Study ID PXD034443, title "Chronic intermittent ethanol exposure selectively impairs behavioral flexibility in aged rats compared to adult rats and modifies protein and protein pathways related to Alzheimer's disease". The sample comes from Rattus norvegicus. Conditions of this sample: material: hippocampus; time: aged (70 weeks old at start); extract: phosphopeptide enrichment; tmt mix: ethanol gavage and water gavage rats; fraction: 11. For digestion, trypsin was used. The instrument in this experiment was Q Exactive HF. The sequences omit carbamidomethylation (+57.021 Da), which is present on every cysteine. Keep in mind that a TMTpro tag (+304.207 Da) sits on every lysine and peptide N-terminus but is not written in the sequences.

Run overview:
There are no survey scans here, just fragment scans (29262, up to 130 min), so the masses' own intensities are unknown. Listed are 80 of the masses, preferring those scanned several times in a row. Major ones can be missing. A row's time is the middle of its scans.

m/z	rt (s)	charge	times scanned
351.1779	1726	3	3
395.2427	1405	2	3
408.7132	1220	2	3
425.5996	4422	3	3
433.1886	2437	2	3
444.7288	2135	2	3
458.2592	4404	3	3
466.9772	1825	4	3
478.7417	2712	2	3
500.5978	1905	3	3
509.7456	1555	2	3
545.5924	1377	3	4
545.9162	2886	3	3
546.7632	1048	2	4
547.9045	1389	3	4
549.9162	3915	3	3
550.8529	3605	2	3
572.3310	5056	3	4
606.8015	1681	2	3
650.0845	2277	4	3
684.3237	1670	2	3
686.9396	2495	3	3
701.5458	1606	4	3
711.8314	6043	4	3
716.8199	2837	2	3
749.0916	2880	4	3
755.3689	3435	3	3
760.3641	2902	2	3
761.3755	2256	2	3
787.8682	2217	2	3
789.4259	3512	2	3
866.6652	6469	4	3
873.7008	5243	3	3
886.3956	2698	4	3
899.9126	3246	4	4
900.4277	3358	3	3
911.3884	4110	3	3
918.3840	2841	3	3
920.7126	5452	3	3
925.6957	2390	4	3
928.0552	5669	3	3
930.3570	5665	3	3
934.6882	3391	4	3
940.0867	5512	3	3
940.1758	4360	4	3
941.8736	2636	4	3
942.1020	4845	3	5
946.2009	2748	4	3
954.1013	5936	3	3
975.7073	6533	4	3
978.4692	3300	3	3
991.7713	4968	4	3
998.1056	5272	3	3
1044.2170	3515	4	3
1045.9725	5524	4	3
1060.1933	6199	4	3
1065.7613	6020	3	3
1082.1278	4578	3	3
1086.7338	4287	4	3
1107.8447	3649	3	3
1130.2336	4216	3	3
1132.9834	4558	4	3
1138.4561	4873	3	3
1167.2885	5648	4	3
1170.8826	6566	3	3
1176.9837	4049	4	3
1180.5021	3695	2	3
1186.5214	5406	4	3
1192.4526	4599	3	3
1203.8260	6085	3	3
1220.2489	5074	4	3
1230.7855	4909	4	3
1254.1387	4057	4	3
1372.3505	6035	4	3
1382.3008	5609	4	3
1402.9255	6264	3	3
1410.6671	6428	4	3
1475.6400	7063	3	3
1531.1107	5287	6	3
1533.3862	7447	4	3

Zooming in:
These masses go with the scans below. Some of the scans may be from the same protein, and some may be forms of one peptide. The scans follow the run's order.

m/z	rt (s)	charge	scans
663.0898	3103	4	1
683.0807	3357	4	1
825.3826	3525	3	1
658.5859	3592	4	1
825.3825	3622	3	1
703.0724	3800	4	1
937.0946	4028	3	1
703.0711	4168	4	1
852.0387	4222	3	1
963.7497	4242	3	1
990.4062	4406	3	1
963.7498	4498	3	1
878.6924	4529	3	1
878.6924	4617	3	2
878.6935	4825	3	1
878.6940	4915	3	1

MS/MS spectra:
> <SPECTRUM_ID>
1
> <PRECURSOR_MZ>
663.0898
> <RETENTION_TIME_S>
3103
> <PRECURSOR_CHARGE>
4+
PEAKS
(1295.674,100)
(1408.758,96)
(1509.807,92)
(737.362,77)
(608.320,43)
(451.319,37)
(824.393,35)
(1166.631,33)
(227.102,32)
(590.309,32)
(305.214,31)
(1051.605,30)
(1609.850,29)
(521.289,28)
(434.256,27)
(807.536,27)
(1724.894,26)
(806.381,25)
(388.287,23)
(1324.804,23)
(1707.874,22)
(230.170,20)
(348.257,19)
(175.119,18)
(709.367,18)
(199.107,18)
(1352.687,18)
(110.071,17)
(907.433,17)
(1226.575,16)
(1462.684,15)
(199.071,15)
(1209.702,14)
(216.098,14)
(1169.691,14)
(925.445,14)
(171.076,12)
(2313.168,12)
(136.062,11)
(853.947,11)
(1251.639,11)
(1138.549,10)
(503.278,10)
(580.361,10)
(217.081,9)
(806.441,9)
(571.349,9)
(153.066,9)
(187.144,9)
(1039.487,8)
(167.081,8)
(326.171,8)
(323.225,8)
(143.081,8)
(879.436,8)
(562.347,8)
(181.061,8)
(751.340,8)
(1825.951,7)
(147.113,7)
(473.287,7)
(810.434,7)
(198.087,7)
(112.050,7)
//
Peptide candidates:
1. ESSESTNTTIEDEDTKVR (0.99)
From: Calcium/calmodulin-dependent protein kinase type II subunit alpha (Camk2a, P11275)
Identified fragments: 175.119 -> y1, 807.536 -> y4, 1051.605 -> y6, 1166.631 -> y7, 1295.674 -> y8, 1408.758 -> y9, 1509.807 -> y10, 1724.894 -> y12, 1825.951 -> y13, 434.256 -> b1, 521.289 -> b2, 608.320 -> b3, 737.362 -> b4, 824.393 -> b5, 925.445 -> b6, 1039.487 -> b7, 1707.874 -> y12-17, 853.947 -> y12-18^2, 503.278 -> b2-18, 590.309 -> b3-18, 806.381 -> b5-18, 907.433 -> b6-18, 709.367 -> a4, 198.087 -> TN-18 internal, 199.071 -> SE-18 internal, 216.098 -> TN internal, 217.081 -> SE internal, 305.214 -> tag ion

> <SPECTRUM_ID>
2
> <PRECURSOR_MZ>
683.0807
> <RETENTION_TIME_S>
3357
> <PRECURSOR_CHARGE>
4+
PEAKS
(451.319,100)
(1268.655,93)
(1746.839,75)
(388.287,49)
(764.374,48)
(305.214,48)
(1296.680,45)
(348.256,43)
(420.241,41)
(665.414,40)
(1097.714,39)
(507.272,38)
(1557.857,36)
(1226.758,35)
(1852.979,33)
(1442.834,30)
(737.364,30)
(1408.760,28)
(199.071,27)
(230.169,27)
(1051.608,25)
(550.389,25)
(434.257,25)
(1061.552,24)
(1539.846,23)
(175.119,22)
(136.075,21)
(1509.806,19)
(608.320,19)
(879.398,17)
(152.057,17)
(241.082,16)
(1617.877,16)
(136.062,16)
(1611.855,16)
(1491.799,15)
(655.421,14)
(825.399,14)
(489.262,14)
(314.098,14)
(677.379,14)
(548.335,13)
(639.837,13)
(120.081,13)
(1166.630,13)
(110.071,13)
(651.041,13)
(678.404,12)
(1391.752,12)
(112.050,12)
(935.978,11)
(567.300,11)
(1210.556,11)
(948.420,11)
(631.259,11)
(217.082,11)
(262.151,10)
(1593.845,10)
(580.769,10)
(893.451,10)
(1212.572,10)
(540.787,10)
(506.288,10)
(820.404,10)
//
Compared with scan 1, the neutral mass is about 79.96 Da heavier. The peaks in common include that scan's b1, b3, b4, y1, y6, y7, y9 and y10.
Peptide candidates:
1. ESSES[Phospho]TNTTIEDEDTKVR (0.60)
2. ESSEST[Phospho]NTTIEDEDTKVR (0.15)
3. ESSESTNT[Phospho]TIEDEDTKVR (0.05)
4. ESSESTNTT[Phospho]IEDEDTKVR (0.05)
From: Calcium/calmodulin-dependent protein kinase type II subunit alpha (Camk2a, P11275)
Identified fragments, assuming the first: 175.119 -> y1, 1051.608 -> y6, 1166.630 -> y7, 1408.760 -> y9, 1509.806 -> y10, 434.257 -> b1, 608.320 -> b3, 737.364 -> b4, 1491.799 -> y10-18, 305.214 -> tag ion

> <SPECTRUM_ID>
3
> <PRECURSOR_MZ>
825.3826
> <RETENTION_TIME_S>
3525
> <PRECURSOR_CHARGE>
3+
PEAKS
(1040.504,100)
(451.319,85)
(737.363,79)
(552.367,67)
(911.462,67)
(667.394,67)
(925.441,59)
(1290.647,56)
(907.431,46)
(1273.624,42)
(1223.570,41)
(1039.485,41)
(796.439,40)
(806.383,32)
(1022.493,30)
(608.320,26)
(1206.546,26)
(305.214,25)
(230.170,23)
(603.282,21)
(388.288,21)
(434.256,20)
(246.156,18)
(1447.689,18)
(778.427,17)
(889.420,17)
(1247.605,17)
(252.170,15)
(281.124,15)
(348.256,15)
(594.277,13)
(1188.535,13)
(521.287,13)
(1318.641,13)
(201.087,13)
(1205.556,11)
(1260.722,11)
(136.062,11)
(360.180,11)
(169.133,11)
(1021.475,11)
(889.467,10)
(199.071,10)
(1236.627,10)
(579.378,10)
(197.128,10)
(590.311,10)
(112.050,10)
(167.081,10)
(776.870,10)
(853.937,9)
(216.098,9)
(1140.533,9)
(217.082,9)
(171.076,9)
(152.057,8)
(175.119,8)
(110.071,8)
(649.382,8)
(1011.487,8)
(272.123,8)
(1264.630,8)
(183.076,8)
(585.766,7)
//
Against scan 1, this peptide measures about 175.20 Da lighter. The peaks in common include that scan's b1, b2, b3, b4, b6 and b7.
Peptide candidates:
1. ESSESTNTT[Phospho]IEDEDTK (0.95)
From: Calcium/calmodulin-dependent protein kinase type II subunit alpha (Camk2a, P11275)
Identified fragments: 451.319 -> y1, 552.367 -> y2, 667.394 -> y3, 796.439 -> y4, 911.462 -> y5, 1040.504 -> y6, 434.256 -> b1, 521.287 -> b2, 608.320 -> b3, 737.363 -> b4, 925.441 -> b6, 1039.485 -> b7, 1140.533 -> b8, 649.382 -> y3-18, 778.427 -> y4-18, 1022.493 -> y6-18, 1236.627 -> y8-98, 590.311 -> b3-18, 806.383 -> b5-18, 907.431 -> b6-18, 1021.475 -> b7-18, 1223.570 -> b9-98, 1011.487 -> a7, 199.071 -> SE-18 internal, 216.098 -> TN internal, 217.082 -> SE internal, 305.214 -> tag ion

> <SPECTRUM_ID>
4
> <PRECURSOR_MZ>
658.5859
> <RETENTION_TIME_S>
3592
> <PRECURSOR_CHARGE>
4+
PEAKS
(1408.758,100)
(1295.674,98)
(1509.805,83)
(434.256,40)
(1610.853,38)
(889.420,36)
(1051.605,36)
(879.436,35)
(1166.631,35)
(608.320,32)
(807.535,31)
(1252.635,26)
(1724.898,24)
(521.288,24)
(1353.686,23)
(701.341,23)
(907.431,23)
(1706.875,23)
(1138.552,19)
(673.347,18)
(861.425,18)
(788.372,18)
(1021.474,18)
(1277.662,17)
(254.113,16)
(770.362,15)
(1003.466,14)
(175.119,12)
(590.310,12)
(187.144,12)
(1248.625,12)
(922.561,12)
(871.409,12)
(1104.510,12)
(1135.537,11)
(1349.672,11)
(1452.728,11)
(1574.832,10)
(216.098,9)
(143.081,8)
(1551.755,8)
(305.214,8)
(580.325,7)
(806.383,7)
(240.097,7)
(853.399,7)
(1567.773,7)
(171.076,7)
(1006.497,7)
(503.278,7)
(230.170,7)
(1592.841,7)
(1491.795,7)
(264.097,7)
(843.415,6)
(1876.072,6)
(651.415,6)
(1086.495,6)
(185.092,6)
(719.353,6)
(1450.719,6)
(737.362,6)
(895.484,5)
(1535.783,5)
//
Relative to scan 1, this peptide measures about 18.02 Da lighter. Recurring here: that scan's y1, y4, y6, y7, y8, y9, y10 and y12. Moved by the same mass: scan 1's b5 to 806.383, b6 to 907.431, b7 to 1021.474.
Peptide candidates:
1. ESSES[Dehydrated]TNTTIEDEDTKVR (0.70)
2. ESSE[Dehydrated]STNTTIEDEDTKVR (0.15)
From: Calcium/calmodulin-dependent protein kinase type II subunit alpha (Camk2a, P11275)
Identified fragments, assuming the first: 175.119 -> y1, 807.535 -> y4, 922.561 -> y5, 1051.605 -> y6, 1166.631 -> y7, 1295.674 -> y8, 1408.758 -> y9, 1509.805 -> y10, 1610.853 -> y11, 1724.898 -> y12, 434.256 -> b1, 521.288 -> b2, 608.320 -> b3, 737.362 -> b4, 806.383 -> b5, 907.431 -> b6, 1021.474 -> b7, 1277.662 -> y8-18, 1491.795 -> y10-18, 1592.841 -> y11-18, 1706.875 -> y12-18, 503.278 -> b2-18, 590.310 -> b3-18, 719.353 -> b4-18, 788.372 -> b5-18, 889.420 -> b6-18, 1003.466 -> b7-18, 1104.510 -> b8-18, 580.325 -> a3, 879.436 -> a6, 143.081 -> S[Dehydrated]T-28 internal, 171.076 -> S[Dehydrated]T internal, 216.098 -> TN internal, 305.214 -> tag ion

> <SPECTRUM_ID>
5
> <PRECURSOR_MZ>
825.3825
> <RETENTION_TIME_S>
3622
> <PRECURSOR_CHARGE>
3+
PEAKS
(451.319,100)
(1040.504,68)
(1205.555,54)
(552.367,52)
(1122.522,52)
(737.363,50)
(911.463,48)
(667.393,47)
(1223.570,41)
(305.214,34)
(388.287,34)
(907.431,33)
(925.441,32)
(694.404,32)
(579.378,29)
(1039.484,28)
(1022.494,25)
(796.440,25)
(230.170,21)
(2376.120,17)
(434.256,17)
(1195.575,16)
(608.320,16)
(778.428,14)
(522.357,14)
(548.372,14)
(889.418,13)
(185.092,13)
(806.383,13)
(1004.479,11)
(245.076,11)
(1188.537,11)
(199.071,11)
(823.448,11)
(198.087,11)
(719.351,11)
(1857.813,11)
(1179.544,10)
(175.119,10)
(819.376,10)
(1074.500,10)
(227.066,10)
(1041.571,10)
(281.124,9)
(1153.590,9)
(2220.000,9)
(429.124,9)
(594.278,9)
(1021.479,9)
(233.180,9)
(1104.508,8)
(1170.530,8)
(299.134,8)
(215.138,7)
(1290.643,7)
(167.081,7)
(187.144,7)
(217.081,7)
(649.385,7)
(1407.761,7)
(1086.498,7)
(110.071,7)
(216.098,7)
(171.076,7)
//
The same precursor as scan 3, but 2 min later. A modification may sit on another residue here, which would move the fragments between the two sites. Recurring here: scan 3's b6, b7, y1, y2, y3, y4, y5 and y6.
Peptide candidates:
1. ESSESTNT[Phospho]TIEDEDTK (0.70)
2. ESSESTNTT[Phospho]IEDEDTK (0.30)
From: Calcium/calmodulin-dependent protein kinase type II subunit alpha (Camk2a, P11275)
Identified fragments, assuming the first: 451.319 -> y1, 552.367 -> y2, 667.393 -> y3, 796.440 -> y4, 911.463 -> y5, 1040.504 -> y6, 1153.590 -> y7, 434.256 -> b1, 608.320 -> b3, 737.363 -> b4, 925.441 -> b6, 1039.484 -> b7, 649.385 -> y3-18, 778.428 -> y4-18, 1022.494 -> y6-18, 719.351 -> b4-18, 806.383 -> b5-18, 907.431 -> b6-18, 1021.479 -> b7-18, 1122.522 -> b8-98, 1223.570 -> b9-98, 819.376 -> precursor-18^3, 187.144 -> TI-28 internal, 198.087 -> TN-18 internal, 199.071 -> SE-18 internal, 215.138 -> TI internal, 216.098 -> TN internal, 217.081 -> SE internal, 227.066 -> ED-18 internal, 245.076 -> ED internal, 305.214 -> tag ion

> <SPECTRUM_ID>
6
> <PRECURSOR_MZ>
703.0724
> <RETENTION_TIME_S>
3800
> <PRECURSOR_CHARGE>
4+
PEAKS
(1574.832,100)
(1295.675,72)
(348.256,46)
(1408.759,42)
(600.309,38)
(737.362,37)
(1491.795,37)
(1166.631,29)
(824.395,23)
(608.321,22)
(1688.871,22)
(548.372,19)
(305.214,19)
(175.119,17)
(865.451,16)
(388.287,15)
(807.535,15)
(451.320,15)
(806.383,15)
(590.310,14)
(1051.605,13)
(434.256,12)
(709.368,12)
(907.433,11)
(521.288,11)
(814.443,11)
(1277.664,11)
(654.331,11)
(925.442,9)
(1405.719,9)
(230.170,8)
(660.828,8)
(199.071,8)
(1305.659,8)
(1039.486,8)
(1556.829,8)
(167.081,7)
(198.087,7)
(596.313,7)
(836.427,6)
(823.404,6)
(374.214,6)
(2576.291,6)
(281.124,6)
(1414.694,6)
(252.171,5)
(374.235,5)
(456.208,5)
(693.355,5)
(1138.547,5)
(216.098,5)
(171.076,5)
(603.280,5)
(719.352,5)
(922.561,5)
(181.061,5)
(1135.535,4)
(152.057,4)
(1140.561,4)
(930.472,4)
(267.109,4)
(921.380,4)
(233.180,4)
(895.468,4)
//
Against scan 1, this peptide measures about 159.93 Da heavier. Recurring here: scan 1's b6, b7, y1, y4, y6, y7, y8 and y9.
Peptide candidates:
1. ESSESTNT[Phospho]T[Phospho]IEDEDTKVR (0.98)
From: Calcium/calmodulin-dependent protein kinase type II subunit alpha (Camk2a, P11275)
Identified fragments: 175.119 -> y1, 807.535 -> y4, 922.561 -> y5, 1051.605 -> y6, 1166.631 -> y7, 1295.675 -> y8, 1408.759 -> y9, 434.256 -> b1, 521.288 -> b2, 608.321 -> b3, 737.362 -> b4, 824.395 -> b5, 925.442 -> b6, 1039.486 -> b7, 1277.664 -> y8-18, 1491.795 -> y10-98, 590.310 -> b3-18, 719.352 -> b4-18, 806.383 -> b5-18, 907.433 -> b6-18, 709.368 -> a4, 198.087 -> TN-18 internal, 216.098 -> TN internal, 305.214 -> tag ion

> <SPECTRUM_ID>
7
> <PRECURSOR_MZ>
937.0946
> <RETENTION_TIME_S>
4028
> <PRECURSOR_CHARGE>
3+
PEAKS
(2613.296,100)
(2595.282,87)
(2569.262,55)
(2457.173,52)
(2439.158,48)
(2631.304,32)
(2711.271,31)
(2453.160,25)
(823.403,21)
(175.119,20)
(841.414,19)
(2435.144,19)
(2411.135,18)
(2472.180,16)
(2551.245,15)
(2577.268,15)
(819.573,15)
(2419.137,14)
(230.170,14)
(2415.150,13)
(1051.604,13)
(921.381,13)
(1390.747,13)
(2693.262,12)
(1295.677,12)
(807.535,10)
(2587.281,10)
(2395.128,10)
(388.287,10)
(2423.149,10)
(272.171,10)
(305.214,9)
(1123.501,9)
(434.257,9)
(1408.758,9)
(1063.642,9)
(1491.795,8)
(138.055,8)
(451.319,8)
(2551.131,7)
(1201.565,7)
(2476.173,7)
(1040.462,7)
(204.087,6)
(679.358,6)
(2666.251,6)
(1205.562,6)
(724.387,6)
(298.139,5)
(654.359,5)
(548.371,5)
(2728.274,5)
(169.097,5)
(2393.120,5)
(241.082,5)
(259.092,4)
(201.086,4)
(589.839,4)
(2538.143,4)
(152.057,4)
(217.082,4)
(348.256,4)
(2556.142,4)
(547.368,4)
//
Peptide candidates:
1. ES[Phospho]SESTNTT[Phospho]IEDEDTKVR (0.15)
2. ES[Phospho]SES[Phospho]TNTTIEDEDTKVR (0.15)
3. ESS[Phospho]ESTNTT[Phospho]IEDEDTKVR (0.10)
4. ES[Phospho]S[Phospho]ESTNTTIEDEDTKVR (0.10)
From: Calcium/calmodulin-dependent protein kinase type II subunit alpha (Camk2a, P11275), if the peptide is right
Identified fragments, assuming the first: 175.119 -> y1, 807.535 -> y4, 1051.604 -> y6, 1295.677 -> y8, 1408.758 -> y9, 434.257 -> b1, 1390.747 -> y9-18, 1491.795 -> y10-98, 305.214 -> tag ion

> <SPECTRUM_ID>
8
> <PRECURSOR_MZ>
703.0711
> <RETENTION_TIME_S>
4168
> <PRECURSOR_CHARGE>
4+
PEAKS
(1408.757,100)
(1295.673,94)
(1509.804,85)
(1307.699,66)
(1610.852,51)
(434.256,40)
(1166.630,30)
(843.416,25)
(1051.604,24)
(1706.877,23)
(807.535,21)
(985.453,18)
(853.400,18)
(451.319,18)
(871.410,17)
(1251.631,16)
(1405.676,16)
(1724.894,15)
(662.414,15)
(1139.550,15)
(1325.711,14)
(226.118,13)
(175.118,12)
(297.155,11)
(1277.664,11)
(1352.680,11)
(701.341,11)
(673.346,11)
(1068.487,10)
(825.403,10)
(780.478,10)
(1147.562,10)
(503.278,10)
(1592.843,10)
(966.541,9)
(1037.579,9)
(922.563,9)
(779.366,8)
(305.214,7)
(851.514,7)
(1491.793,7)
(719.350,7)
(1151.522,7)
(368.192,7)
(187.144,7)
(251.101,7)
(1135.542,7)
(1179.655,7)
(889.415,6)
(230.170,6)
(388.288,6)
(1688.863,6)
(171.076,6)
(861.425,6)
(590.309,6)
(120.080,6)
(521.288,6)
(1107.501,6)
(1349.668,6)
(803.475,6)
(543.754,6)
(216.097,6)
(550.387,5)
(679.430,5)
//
Peptide candidates:
1. ESS[Phospho]ES[Phospho]TNTTIEDEDTKVR (0.40)
2. ESS[Phospho]ESTNTT[Phospho]IEDEDTKVR (0.15)
3. ESS[Phospho]ESTNT[Phospho]TIEDEDTKVR (0.10)
4. ESSES[Phospho]TNTT[Phospho]IEDEDTKVR (0.10)
From: Calcium/calmodulin-dependent protein kinase type II subunit alpha (Camk2a, P11275), if the peptide is right
Identified fragments, assuming the first: 175.118 -> y1, 807.535 -> y4, 922.563 -> y5, 1051.604 -> y6, 1166.630 -> y7, 1295.673 -> y8, 1408.757 -> y9, 1509.804 -> y10, 1610.852 -> y11, 1724.894 -> y12, 434.256 -> b1, 521.288 -> b2, 1277.664 -> y8-18, 1491.793 -> y10-18, 1592.843 -> y11-18, 1706.877 -> y12-18, 503.278 -> b2-18, 590.309 -> b3-98, 719.350 -> b4-98, 216.097 -> TN internal, 305.214 -> tag ion

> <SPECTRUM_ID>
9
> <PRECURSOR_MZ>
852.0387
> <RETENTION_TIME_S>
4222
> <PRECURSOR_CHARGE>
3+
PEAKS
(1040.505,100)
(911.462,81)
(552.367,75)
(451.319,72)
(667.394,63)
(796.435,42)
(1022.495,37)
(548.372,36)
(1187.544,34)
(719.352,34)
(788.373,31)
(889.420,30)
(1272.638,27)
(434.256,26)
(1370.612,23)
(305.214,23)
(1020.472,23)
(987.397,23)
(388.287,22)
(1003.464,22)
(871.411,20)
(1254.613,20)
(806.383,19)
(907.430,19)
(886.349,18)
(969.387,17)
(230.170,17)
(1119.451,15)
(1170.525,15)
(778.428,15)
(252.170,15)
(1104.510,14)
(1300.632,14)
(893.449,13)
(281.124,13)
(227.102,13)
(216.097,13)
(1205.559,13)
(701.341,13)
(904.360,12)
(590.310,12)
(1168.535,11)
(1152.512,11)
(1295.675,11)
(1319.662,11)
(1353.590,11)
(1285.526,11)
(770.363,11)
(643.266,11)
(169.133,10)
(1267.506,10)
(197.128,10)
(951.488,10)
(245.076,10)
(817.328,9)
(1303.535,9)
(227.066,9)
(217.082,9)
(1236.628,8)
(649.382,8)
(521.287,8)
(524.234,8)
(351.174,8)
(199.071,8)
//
Relative to scan 3, the neutral mass is about 79.97 Da heavier. Recurring here: scan 3's b1, b2, y1, y2, y3, y4, y5 and y6. Moved by the same mass: scan 3's b4 to 817.328, b7 to 1119.451.
Peptide candidates:
1. ESS[Phospho]ESTNTT[Phospho]IEDEDTK (0.75)
2. ESS[Phospho]ESTNT[Phospho]TIEDEDTK (0.15)
From: Calcium/calmodulin-dependent protein kinase type II subunit alpha (Camk2a, P11275)
Identified fragments, assuming the first: 451.319 -> y1, 552.367 -> y2, 667.394 -> y3, 796.435 -> y4, 911.462 -> y5, 1040.505 -> y6, 434.256 -> b1, 521.287 -> b2, 817.328 -> b4, 904.360 -> b5, 1119.451 -> b7, 649.382 -> y3-18, 778.428 -> y4-18, 893.449 -> y5-18, 1022.495 -> y6-18, 1236.628 -> y8-98, 590.310 -> b3-98, 719.352 -> b4-98, 806.383 -> b5-98, 886.349 -> b5-18, 907.430 -> b6-98, 987.397 -> b6-18, 1303.535 -> b9-98, 199.071 -> ES-18 internal, 216.097 -> TN internal, 217.082 -> ES internal, 227.066 -> ED-18 internal, 245.076 -> ED internal, 305.214 -> tag ion

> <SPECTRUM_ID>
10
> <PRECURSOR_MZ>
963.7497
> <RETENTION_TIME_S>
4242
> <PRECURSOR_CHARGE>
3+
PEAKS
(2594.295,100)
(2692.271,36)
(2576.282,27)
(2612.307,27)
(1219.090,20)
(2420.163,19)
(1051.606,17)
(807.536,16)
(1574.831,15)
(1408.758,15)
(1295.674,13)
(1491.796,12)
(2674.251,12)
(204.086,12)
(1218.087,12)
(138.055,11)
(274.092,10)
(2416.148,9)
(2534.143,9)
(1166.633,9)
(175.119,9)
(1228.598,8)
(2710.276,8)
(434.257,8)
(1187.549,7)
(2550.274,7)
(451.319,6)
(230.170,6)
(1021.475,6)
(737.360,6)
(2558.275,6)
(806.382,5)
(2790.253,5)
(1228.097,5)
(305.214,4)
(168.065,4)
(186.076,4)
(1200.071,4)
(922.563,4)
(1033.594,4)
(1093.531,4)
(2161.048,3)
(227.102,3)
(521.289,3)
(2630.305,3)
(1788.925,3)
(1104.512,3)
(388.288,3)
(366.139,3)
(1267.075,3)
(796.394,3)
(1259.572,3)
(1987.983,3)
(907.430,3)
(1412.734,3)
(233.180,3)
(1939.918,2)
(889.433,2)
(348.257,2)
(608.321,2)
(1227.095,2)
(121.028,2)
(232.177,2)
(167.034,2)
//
Relative to scan 6, the neutral mass is about 79.97 Da heavier. Recurring here: that scan's b4, y1, y4, y5, y6, y7, y8 and y9.
Peptide candidates:
1. ESSES[Phospho]TNT[Phospho]T[Phospho]IEDEDTKVR (0.80)
2. ESSEST[Phospho]NT[Phospho]T[Phospho]IEDEDTKVR (0.15)
From: Calcium/calmodulin-dependent protein kinase type II subunit alpha (Camk2a, P11275)
Identified fragments, assuming the first: 175.119 -> y1, 807.536 -> y4, 922.563 -> y5, 1051.606 -> y6, 1166.633 -> y7, 1295.674 -> y8, 1408.758 -> y9, 434.257 -> b1, 521.289 -> b2, 608.321 -> b3, 737.360 -> b4, 1033.594 -> y6-18, 1491.796 -> y10-98, 806.382 -> b5-98, 907.430 -> b6-98, 1021.475 -> b7-98, 305.214 -> tag ion

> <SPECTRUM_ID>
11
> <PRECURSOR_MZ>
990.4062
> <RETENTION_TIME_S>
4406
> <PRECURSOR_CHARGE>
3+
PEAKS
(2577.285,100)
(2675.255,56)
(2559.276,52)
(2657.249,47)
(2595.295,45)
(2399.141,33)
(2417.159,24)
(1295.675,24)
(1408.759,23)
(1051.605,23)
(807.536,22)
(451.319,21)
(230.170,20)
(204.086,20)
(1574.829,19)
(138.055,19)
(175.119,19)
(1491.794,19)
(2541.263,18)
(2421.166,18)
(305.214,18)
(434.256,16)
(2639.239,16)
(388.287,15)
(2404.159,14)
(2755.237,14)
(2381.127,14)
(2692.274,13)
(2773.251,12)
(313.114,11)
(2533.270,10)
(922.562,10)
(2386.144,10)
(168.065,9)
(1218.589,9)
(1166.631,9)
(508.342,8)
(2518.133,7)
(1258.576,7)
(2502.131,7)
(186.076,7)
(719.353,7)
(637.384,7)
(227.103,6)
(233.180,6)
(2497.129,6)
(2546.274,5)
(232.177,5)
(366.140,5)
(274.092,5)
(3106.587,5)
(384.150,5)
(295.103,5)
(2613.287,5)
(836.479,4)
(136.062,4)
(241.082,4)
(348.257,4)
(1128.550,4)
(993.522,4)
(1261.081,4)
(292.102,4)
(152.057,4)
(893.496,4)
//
Peptide candidates:
1. ES[Phospho]SES[Phospho]T[Phospho]NTT[Phospho]IEDEDTKVR (0.30)
2. ESS[Phospho]ES[Phospho]T[Phospho]NTT[Phospho]IEDEDTKVR (0.20)
3. ES[Phospho]SES[Phospho]TNT[Phospho]T[Phospho]IEDEDTKVR (0.15)
4. ESS[Phospho]ES[Phospho]TNT[Phospho]T[Phospho]IEDEDTKVR (0.10)
From: Calcium/calmodulin-dependent protein kinase type II subunit alpha (Camk2a, P11275), if the peptide is right
Identified fragments, assuming the first: 175.119 -> y1, 807.536 -> y4, 922.562 -> y5, 1051.605 -> y6, 1166.631 -> y7, 1295.675 -> y8, 1408.759 -> y9, 434.256 -> b1, 1491.794 -> y10-98, 719.353 -> b4-98, 305.214 -> tag ion

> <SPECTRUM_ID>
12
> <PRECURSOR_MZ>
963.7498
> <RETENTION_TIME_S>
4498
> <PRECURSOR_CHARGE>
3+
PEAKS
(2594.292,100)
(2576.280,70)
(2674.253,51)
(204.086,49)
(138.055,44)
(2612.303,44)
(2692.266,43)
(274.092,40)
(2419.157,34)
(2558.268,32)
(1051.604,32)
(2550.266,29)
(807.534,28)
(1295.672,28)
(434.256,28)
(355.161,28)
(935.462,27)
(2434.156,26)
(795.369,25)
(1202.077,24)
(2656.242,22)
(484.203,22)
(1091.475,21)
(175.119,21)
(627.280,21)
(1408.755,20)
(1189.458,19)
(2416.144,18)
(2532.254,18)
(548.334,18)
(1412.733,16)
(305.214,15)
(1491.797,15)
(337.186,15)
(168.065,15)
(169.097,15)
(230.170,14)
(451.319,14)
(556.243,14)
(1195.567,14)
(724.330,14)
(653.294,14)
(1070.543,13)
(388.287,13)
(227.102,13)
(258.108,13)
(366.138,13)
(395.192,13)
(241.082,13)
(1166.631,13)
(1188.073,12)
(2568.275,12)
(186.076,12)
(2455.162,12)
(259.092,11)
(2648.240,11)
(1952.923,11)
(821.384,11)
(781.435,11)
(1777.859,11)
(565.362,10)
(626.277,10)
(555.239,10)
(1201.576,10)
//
Peptide candidates:
1. ES[Phospho]SES[Phospho]TNTT[Phospho]IEDEDTKVR (0.15)
2. ES[Phospho]S[Phospho]ESTNTT[Phospho]IEDEDTKVR (0.15)
3. ESS[Phospho]ES[Phospho]TNTT[Phospho]IEDEDTKVR (0.10)
4. ES[Phospho]SEST[Phospho]NTT[Phospho]IEDEDTKVR (0.10)
From: Calcium/calmodulin-dependent protein kinase type II subunit alpha (Camk2a, P11275), if the peptide is right
Identified fragments, assuming the first: 175.119 -> y1, 807.534 -> y4, 1051.604 -> y6, 1166.631 -> y7, 1295.672 -> y8, 1408.755 -> y9, 434.256 -> b1, 1491.797 -> y10-98, 305.214 -> tag ion

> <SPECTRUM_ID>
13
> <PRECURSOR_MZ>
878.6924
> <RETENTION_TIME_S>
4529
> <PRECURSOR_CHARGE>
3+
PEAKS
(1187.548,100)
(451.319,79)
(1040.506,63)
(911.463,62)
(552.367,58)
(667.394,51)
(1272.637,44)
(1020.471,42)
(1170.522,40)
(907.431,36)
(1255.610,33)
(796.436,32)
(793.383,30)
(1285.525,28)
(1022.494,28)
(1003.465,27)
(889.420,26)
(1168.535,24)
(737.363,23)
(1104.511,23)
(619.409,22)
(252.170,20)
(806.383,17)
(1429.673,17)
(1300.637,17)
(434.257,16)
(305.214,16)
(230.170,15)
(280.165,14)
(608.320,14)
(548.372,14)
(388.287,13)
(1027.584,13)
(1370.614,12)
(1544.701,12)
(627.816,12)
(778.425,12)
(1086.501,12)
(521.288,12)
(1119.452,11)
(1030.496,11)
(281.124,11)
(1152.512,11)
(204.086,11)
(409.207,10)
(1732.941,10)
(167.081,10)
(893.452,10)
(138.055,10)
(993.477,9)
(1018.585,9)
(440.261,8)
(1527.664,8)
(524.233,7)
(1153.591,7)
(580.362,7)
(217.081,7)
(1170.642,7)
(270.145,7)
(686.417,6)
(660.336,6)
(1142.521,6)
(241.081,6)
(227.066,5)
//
Relative to scan 3, the neutral mass is about 159.93 Da heavier. Recurring here: scan 3's b3, b4, y1, y2, y3, y4, y5 and y6.
Peptide candidates:
1. ESSES[Phospho]TNT[Phospho]T[Phospho]IEDEDTK (0.90)
2. ESSEST[Phospho]NT[Phospho]T[Phospho]IEDEDTK (0.05)
From: Calcium/calmodulin-dependent protein kinase type II subunit alpha (Camk2a, P11275)
Identified fragments, assuming the first: 451.319 -> y1, 552.367 -> y2, 667.394 -> y3, 796.436 -> y4, 911.463 -> y5, 1040.506 -> y6, 1153.591 -> y7, 434.257 -> b1, 521.288 -> b2, 608.320 -> b3, 737.363 -> b4, 1119.452 -> b7, 778.425 -> y4-18, 893.452 -> y5-18, 1022.494 -> y6-18, 806.383 -> b5-98, 907.431 -> b6-98, 305.214 -> tag ion

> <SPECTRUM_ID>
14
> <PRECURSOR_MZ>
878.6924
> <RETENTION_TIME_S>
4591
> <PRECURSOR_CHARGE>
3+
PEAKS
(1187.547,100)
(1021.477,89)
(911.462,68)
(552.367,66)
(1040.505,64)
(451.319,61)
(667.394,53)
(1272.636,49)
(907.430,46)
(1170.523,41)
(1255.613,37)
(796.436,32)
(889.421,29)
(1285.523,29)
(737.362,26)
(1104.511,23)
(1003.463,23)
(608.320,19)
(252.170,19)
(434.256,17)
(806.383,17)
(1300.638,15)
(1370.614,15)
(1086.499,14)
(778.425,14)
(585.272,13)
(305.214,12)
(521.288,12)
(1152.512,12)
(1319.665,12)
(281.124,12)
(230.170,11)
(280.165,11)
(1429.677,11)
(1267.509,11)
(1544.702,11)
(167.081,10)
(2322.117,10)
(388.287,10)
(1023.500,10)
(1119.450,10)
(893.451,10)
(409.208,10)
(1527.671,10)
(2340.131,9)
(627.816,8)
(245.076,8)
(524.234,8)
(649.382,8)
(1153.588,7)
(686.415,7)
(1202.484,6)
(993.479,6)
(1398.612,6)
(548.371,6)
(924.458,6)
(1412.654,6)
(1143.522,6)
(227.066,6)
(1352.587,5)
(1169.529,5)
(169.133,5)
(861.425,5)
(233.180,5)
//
Same precursor as scan 13. The peaks in common include that scan's b7, y1, y2, y3, y4, y5, y6 and y7.
Peptide candidates:
1. ESSES[Phospho]TNT[Phospho]T[Phospho]IEDEDTK (0.90)
2. ESSEST[Phospho]NT[Phospho]T[Phospho]IEDEDTK (0.10)
From: Calcium/calmodulin-dependent protein kinase type II subunit alpha (Camk2a, P11275)
Identified fragments, assuming the first: 451.319 -> y1, 552.367 -> y2, 667.394 -> y3, 796.436 -> y4, 911.462 -> y5, 1040.505 -> y6, 1153.588 -> y7, 434.256 -> b1, 521.288 -> b2, 608.320 -> b3, 737.362 -> b4, 1119.450 -> b7, 649.382 -> y3-18, 778.425 -> y4-18, 893.451 -> y5-18, 806.383 -> b5-98, 907.430 -> b6-98, 1021.477 -> b7-98, 1202.484 -> b8-98, 227.066 -> ED-18 internal, 245.076 -> ED internal, 305.214 -> tag ion

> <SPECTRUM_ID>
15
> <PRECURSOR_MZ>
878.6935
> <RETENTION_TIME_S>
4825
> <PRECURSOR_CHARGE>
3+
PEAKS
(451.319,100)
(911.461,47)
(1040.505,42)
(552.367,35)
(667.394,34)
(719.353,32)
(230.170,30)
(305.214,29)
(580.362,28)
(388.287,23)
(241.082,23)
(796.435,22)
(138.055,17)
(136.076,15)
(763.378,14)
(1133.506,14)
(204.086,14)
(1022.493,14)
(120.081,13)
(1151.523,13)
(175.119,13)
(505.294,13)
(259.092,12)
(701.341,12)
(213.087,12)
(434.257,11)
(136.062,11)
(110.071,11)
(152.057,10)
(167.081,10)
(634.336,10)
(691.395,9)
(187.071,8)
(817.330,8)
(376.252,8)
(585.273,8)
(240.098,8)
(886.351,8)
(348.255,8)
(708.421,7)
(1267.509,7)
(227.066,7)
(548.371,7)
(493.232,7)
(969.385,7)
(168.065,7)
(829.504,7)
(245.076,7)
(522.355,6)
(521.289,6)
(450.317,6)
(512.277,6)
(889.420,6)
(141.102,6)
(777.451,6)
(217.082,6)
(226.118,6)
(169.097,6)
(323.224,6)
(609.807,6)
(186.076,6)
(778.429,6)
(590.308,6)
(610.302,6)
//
Peptide candidates:
1. ESS[Phospho]ES[Phospho]TNT[Phospho]TIEDEDTK (0.35)
2. ESS[Phospho]ES[Phospho]T[Phospho]NTTIEDEDTK (0.35)
3. ESS[Phospho]ES[Phospho]TNTT[Phospho]IEDEDTK (0.10)
4. ESS[Phospho]EST[Phospho]NT[Phospho]TIEDEDTK (0.05)
From: Calcium/calmodulin-dependent protein kinase type II subunit alpha (Camk2a, P11275)
Identified fragments, assuming the first: 451.319 -> y1, 552.367 -> y2, 667.394 -> y3, 796.435 -> y4, 911.461 -> y5, 1040.505 -> y6, 434.257 -> b1, 521.289 -> b2, 817.330 -> b4, 778.429 -> y4-18, 1022.493 -> y6-18, 590.308 -> b3-98, 719.353 -> b4-98, 886.351 -> b5-98, 217.082 -> DT internal, 227.066 -> ED-18 internal, 245.076 -> ED internal, 305.214 -> tag ion

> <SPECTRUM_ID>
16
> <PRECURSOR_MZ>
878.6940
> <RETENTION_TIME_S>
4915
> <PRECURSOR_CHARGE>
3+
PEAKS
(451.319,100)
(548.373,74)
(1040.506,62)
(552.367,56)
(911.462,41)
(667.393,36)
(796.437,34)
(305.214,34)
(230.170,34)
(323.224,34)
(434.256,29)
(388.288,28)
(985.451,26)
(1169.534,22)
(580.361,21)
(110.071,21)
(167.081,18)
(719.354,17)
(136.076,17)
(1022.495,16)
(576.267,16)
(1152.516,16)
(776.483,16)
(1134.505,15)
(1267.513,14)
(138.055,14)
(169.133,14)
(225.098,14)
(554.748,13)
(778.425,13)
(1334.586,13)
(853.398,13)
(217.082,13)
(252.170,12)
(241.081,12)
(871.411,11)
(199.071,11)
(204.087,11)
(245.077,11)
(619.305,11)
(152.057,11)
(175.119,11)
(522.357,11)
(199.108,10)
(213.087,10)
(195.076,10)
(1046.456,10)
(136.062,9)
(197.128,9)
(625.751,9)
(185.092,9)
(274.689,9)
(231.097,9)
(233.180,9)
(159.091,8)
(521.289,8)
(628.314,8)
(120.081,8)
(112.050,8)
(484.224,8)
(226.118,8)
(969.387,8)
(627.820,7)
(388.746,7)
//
Peptide candidates:
1. ESS[Phospho]ES[Phospho]T[Phospho]NTTIEDEDTK (0.35)
2. ESS[Phospho]ES[Phospho]TNT[Phospho]TIEDEDTK (0.25)
3. ESS[Phospho]EST[Phospho]NT[Phospho]TIEDEDTK (0.15)
4. ESS[Phospho]ES[Phospho]TNTT[Phospho]IEDEDTK (0.05)
From: Calcium/calmodulin-dependent protein kinase type II subunit alpha (Camk2a, P11275), if the peptide is right
Identified fragments, assuming the first: 451.319 -> y1, 552.367 -> y2, 667.393 -> y3, 796.437 -> y4, 911.462 -> y5, 1040.506 -> y6, 627.820 -> y8^2, 434.256 -> b1, 521.289 -> b2, 778.425 -> y4-18, 1022.495 -> y6-18, 619.305 -> y8-17^2, 719.354 -> b4-98, 305.214 -> tag ion

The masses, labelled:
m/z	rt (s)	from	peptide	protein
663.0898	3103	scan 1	ESSESTNTTIEDEDTKVR	Camk2a
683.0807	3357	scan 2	ESSES[Phospho]TNTTIEDEDTKVR (site uncertain)	Camk2a
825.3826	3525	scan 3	ESSESTNTT[Phospho]IEDEDTK	Camk2a
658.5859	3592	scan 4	ESSES[Dehydrated]TNTTIEDEDTKVR (site uncertain)	Camk2a
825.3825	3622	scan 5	ESSESTNT[Phospho]TIEDEDTK (site uncertain)	Camk2a
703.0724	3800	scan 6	ESSESTNT[Phospho]T[Phospho]IEDEDTKVR	Camk2a
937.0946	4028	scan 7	ES[Phospho]SESTNTT[Phospho]IEDEDTKVR (only a guess)	Camk2a, if the peptide is right
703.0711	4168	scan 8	ESS[Phospho]ES[Phospho]TNTTIEDEDTKVR (only a guess)	Camk2a, if the peptide is right
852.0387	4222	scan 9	ESS[Phospho]ESTNTT[Phospho]IEDEDTK (site uncertain)	Camk2a
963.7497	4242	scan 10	ESSES[Phospho]TNT[Phospho]T[Phospho]IEDEDTKVR (site uncertain)	Camk2a
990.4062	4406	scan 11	ES[Phospho]SES[Phospho]T[Phospho]NTT[Phospho]IEDEDTKVR (only a guess)	Camk2a, if the peptide is right
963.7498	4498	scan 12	ES[Phospho]SES[Phospho]TNTT[Phospho]IEDEDTKVR (only a guess)	Camk2a, if the peptide is right
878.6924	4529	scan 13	ESSES[Phospho]TNT[Phospho]T[Phospho]IEDEDTK (site uncertain)	Camk2a
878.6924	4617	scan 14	ESSES[Phospho]TNT[Phospho]T[Phospho]IEDEDTK (site uncertain)	Camk2a
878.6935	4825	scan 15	ESS[Phospho]ES[Phospho]TNT[Phospho]TIEDEDTK (site uncertain)	Camk2a
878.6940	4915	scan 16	ESS[Phospho]ES[Phospho]T[Phospho]NTTIEDEDTK (only a guess)	Camk2a, if the peptide is right

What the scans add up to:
- Scans 1, 2, 3, 4, 5, 6, 9, 10, 13, 14 and 15: 2 peptides of Calcium/calmodulin-dependent protein kinase type II subunit alpha (Camk2a, P11275). These scans cover residues 329-346 of its 478 residues. Scans 7, 8, 11, 12 and 16 may belong here too.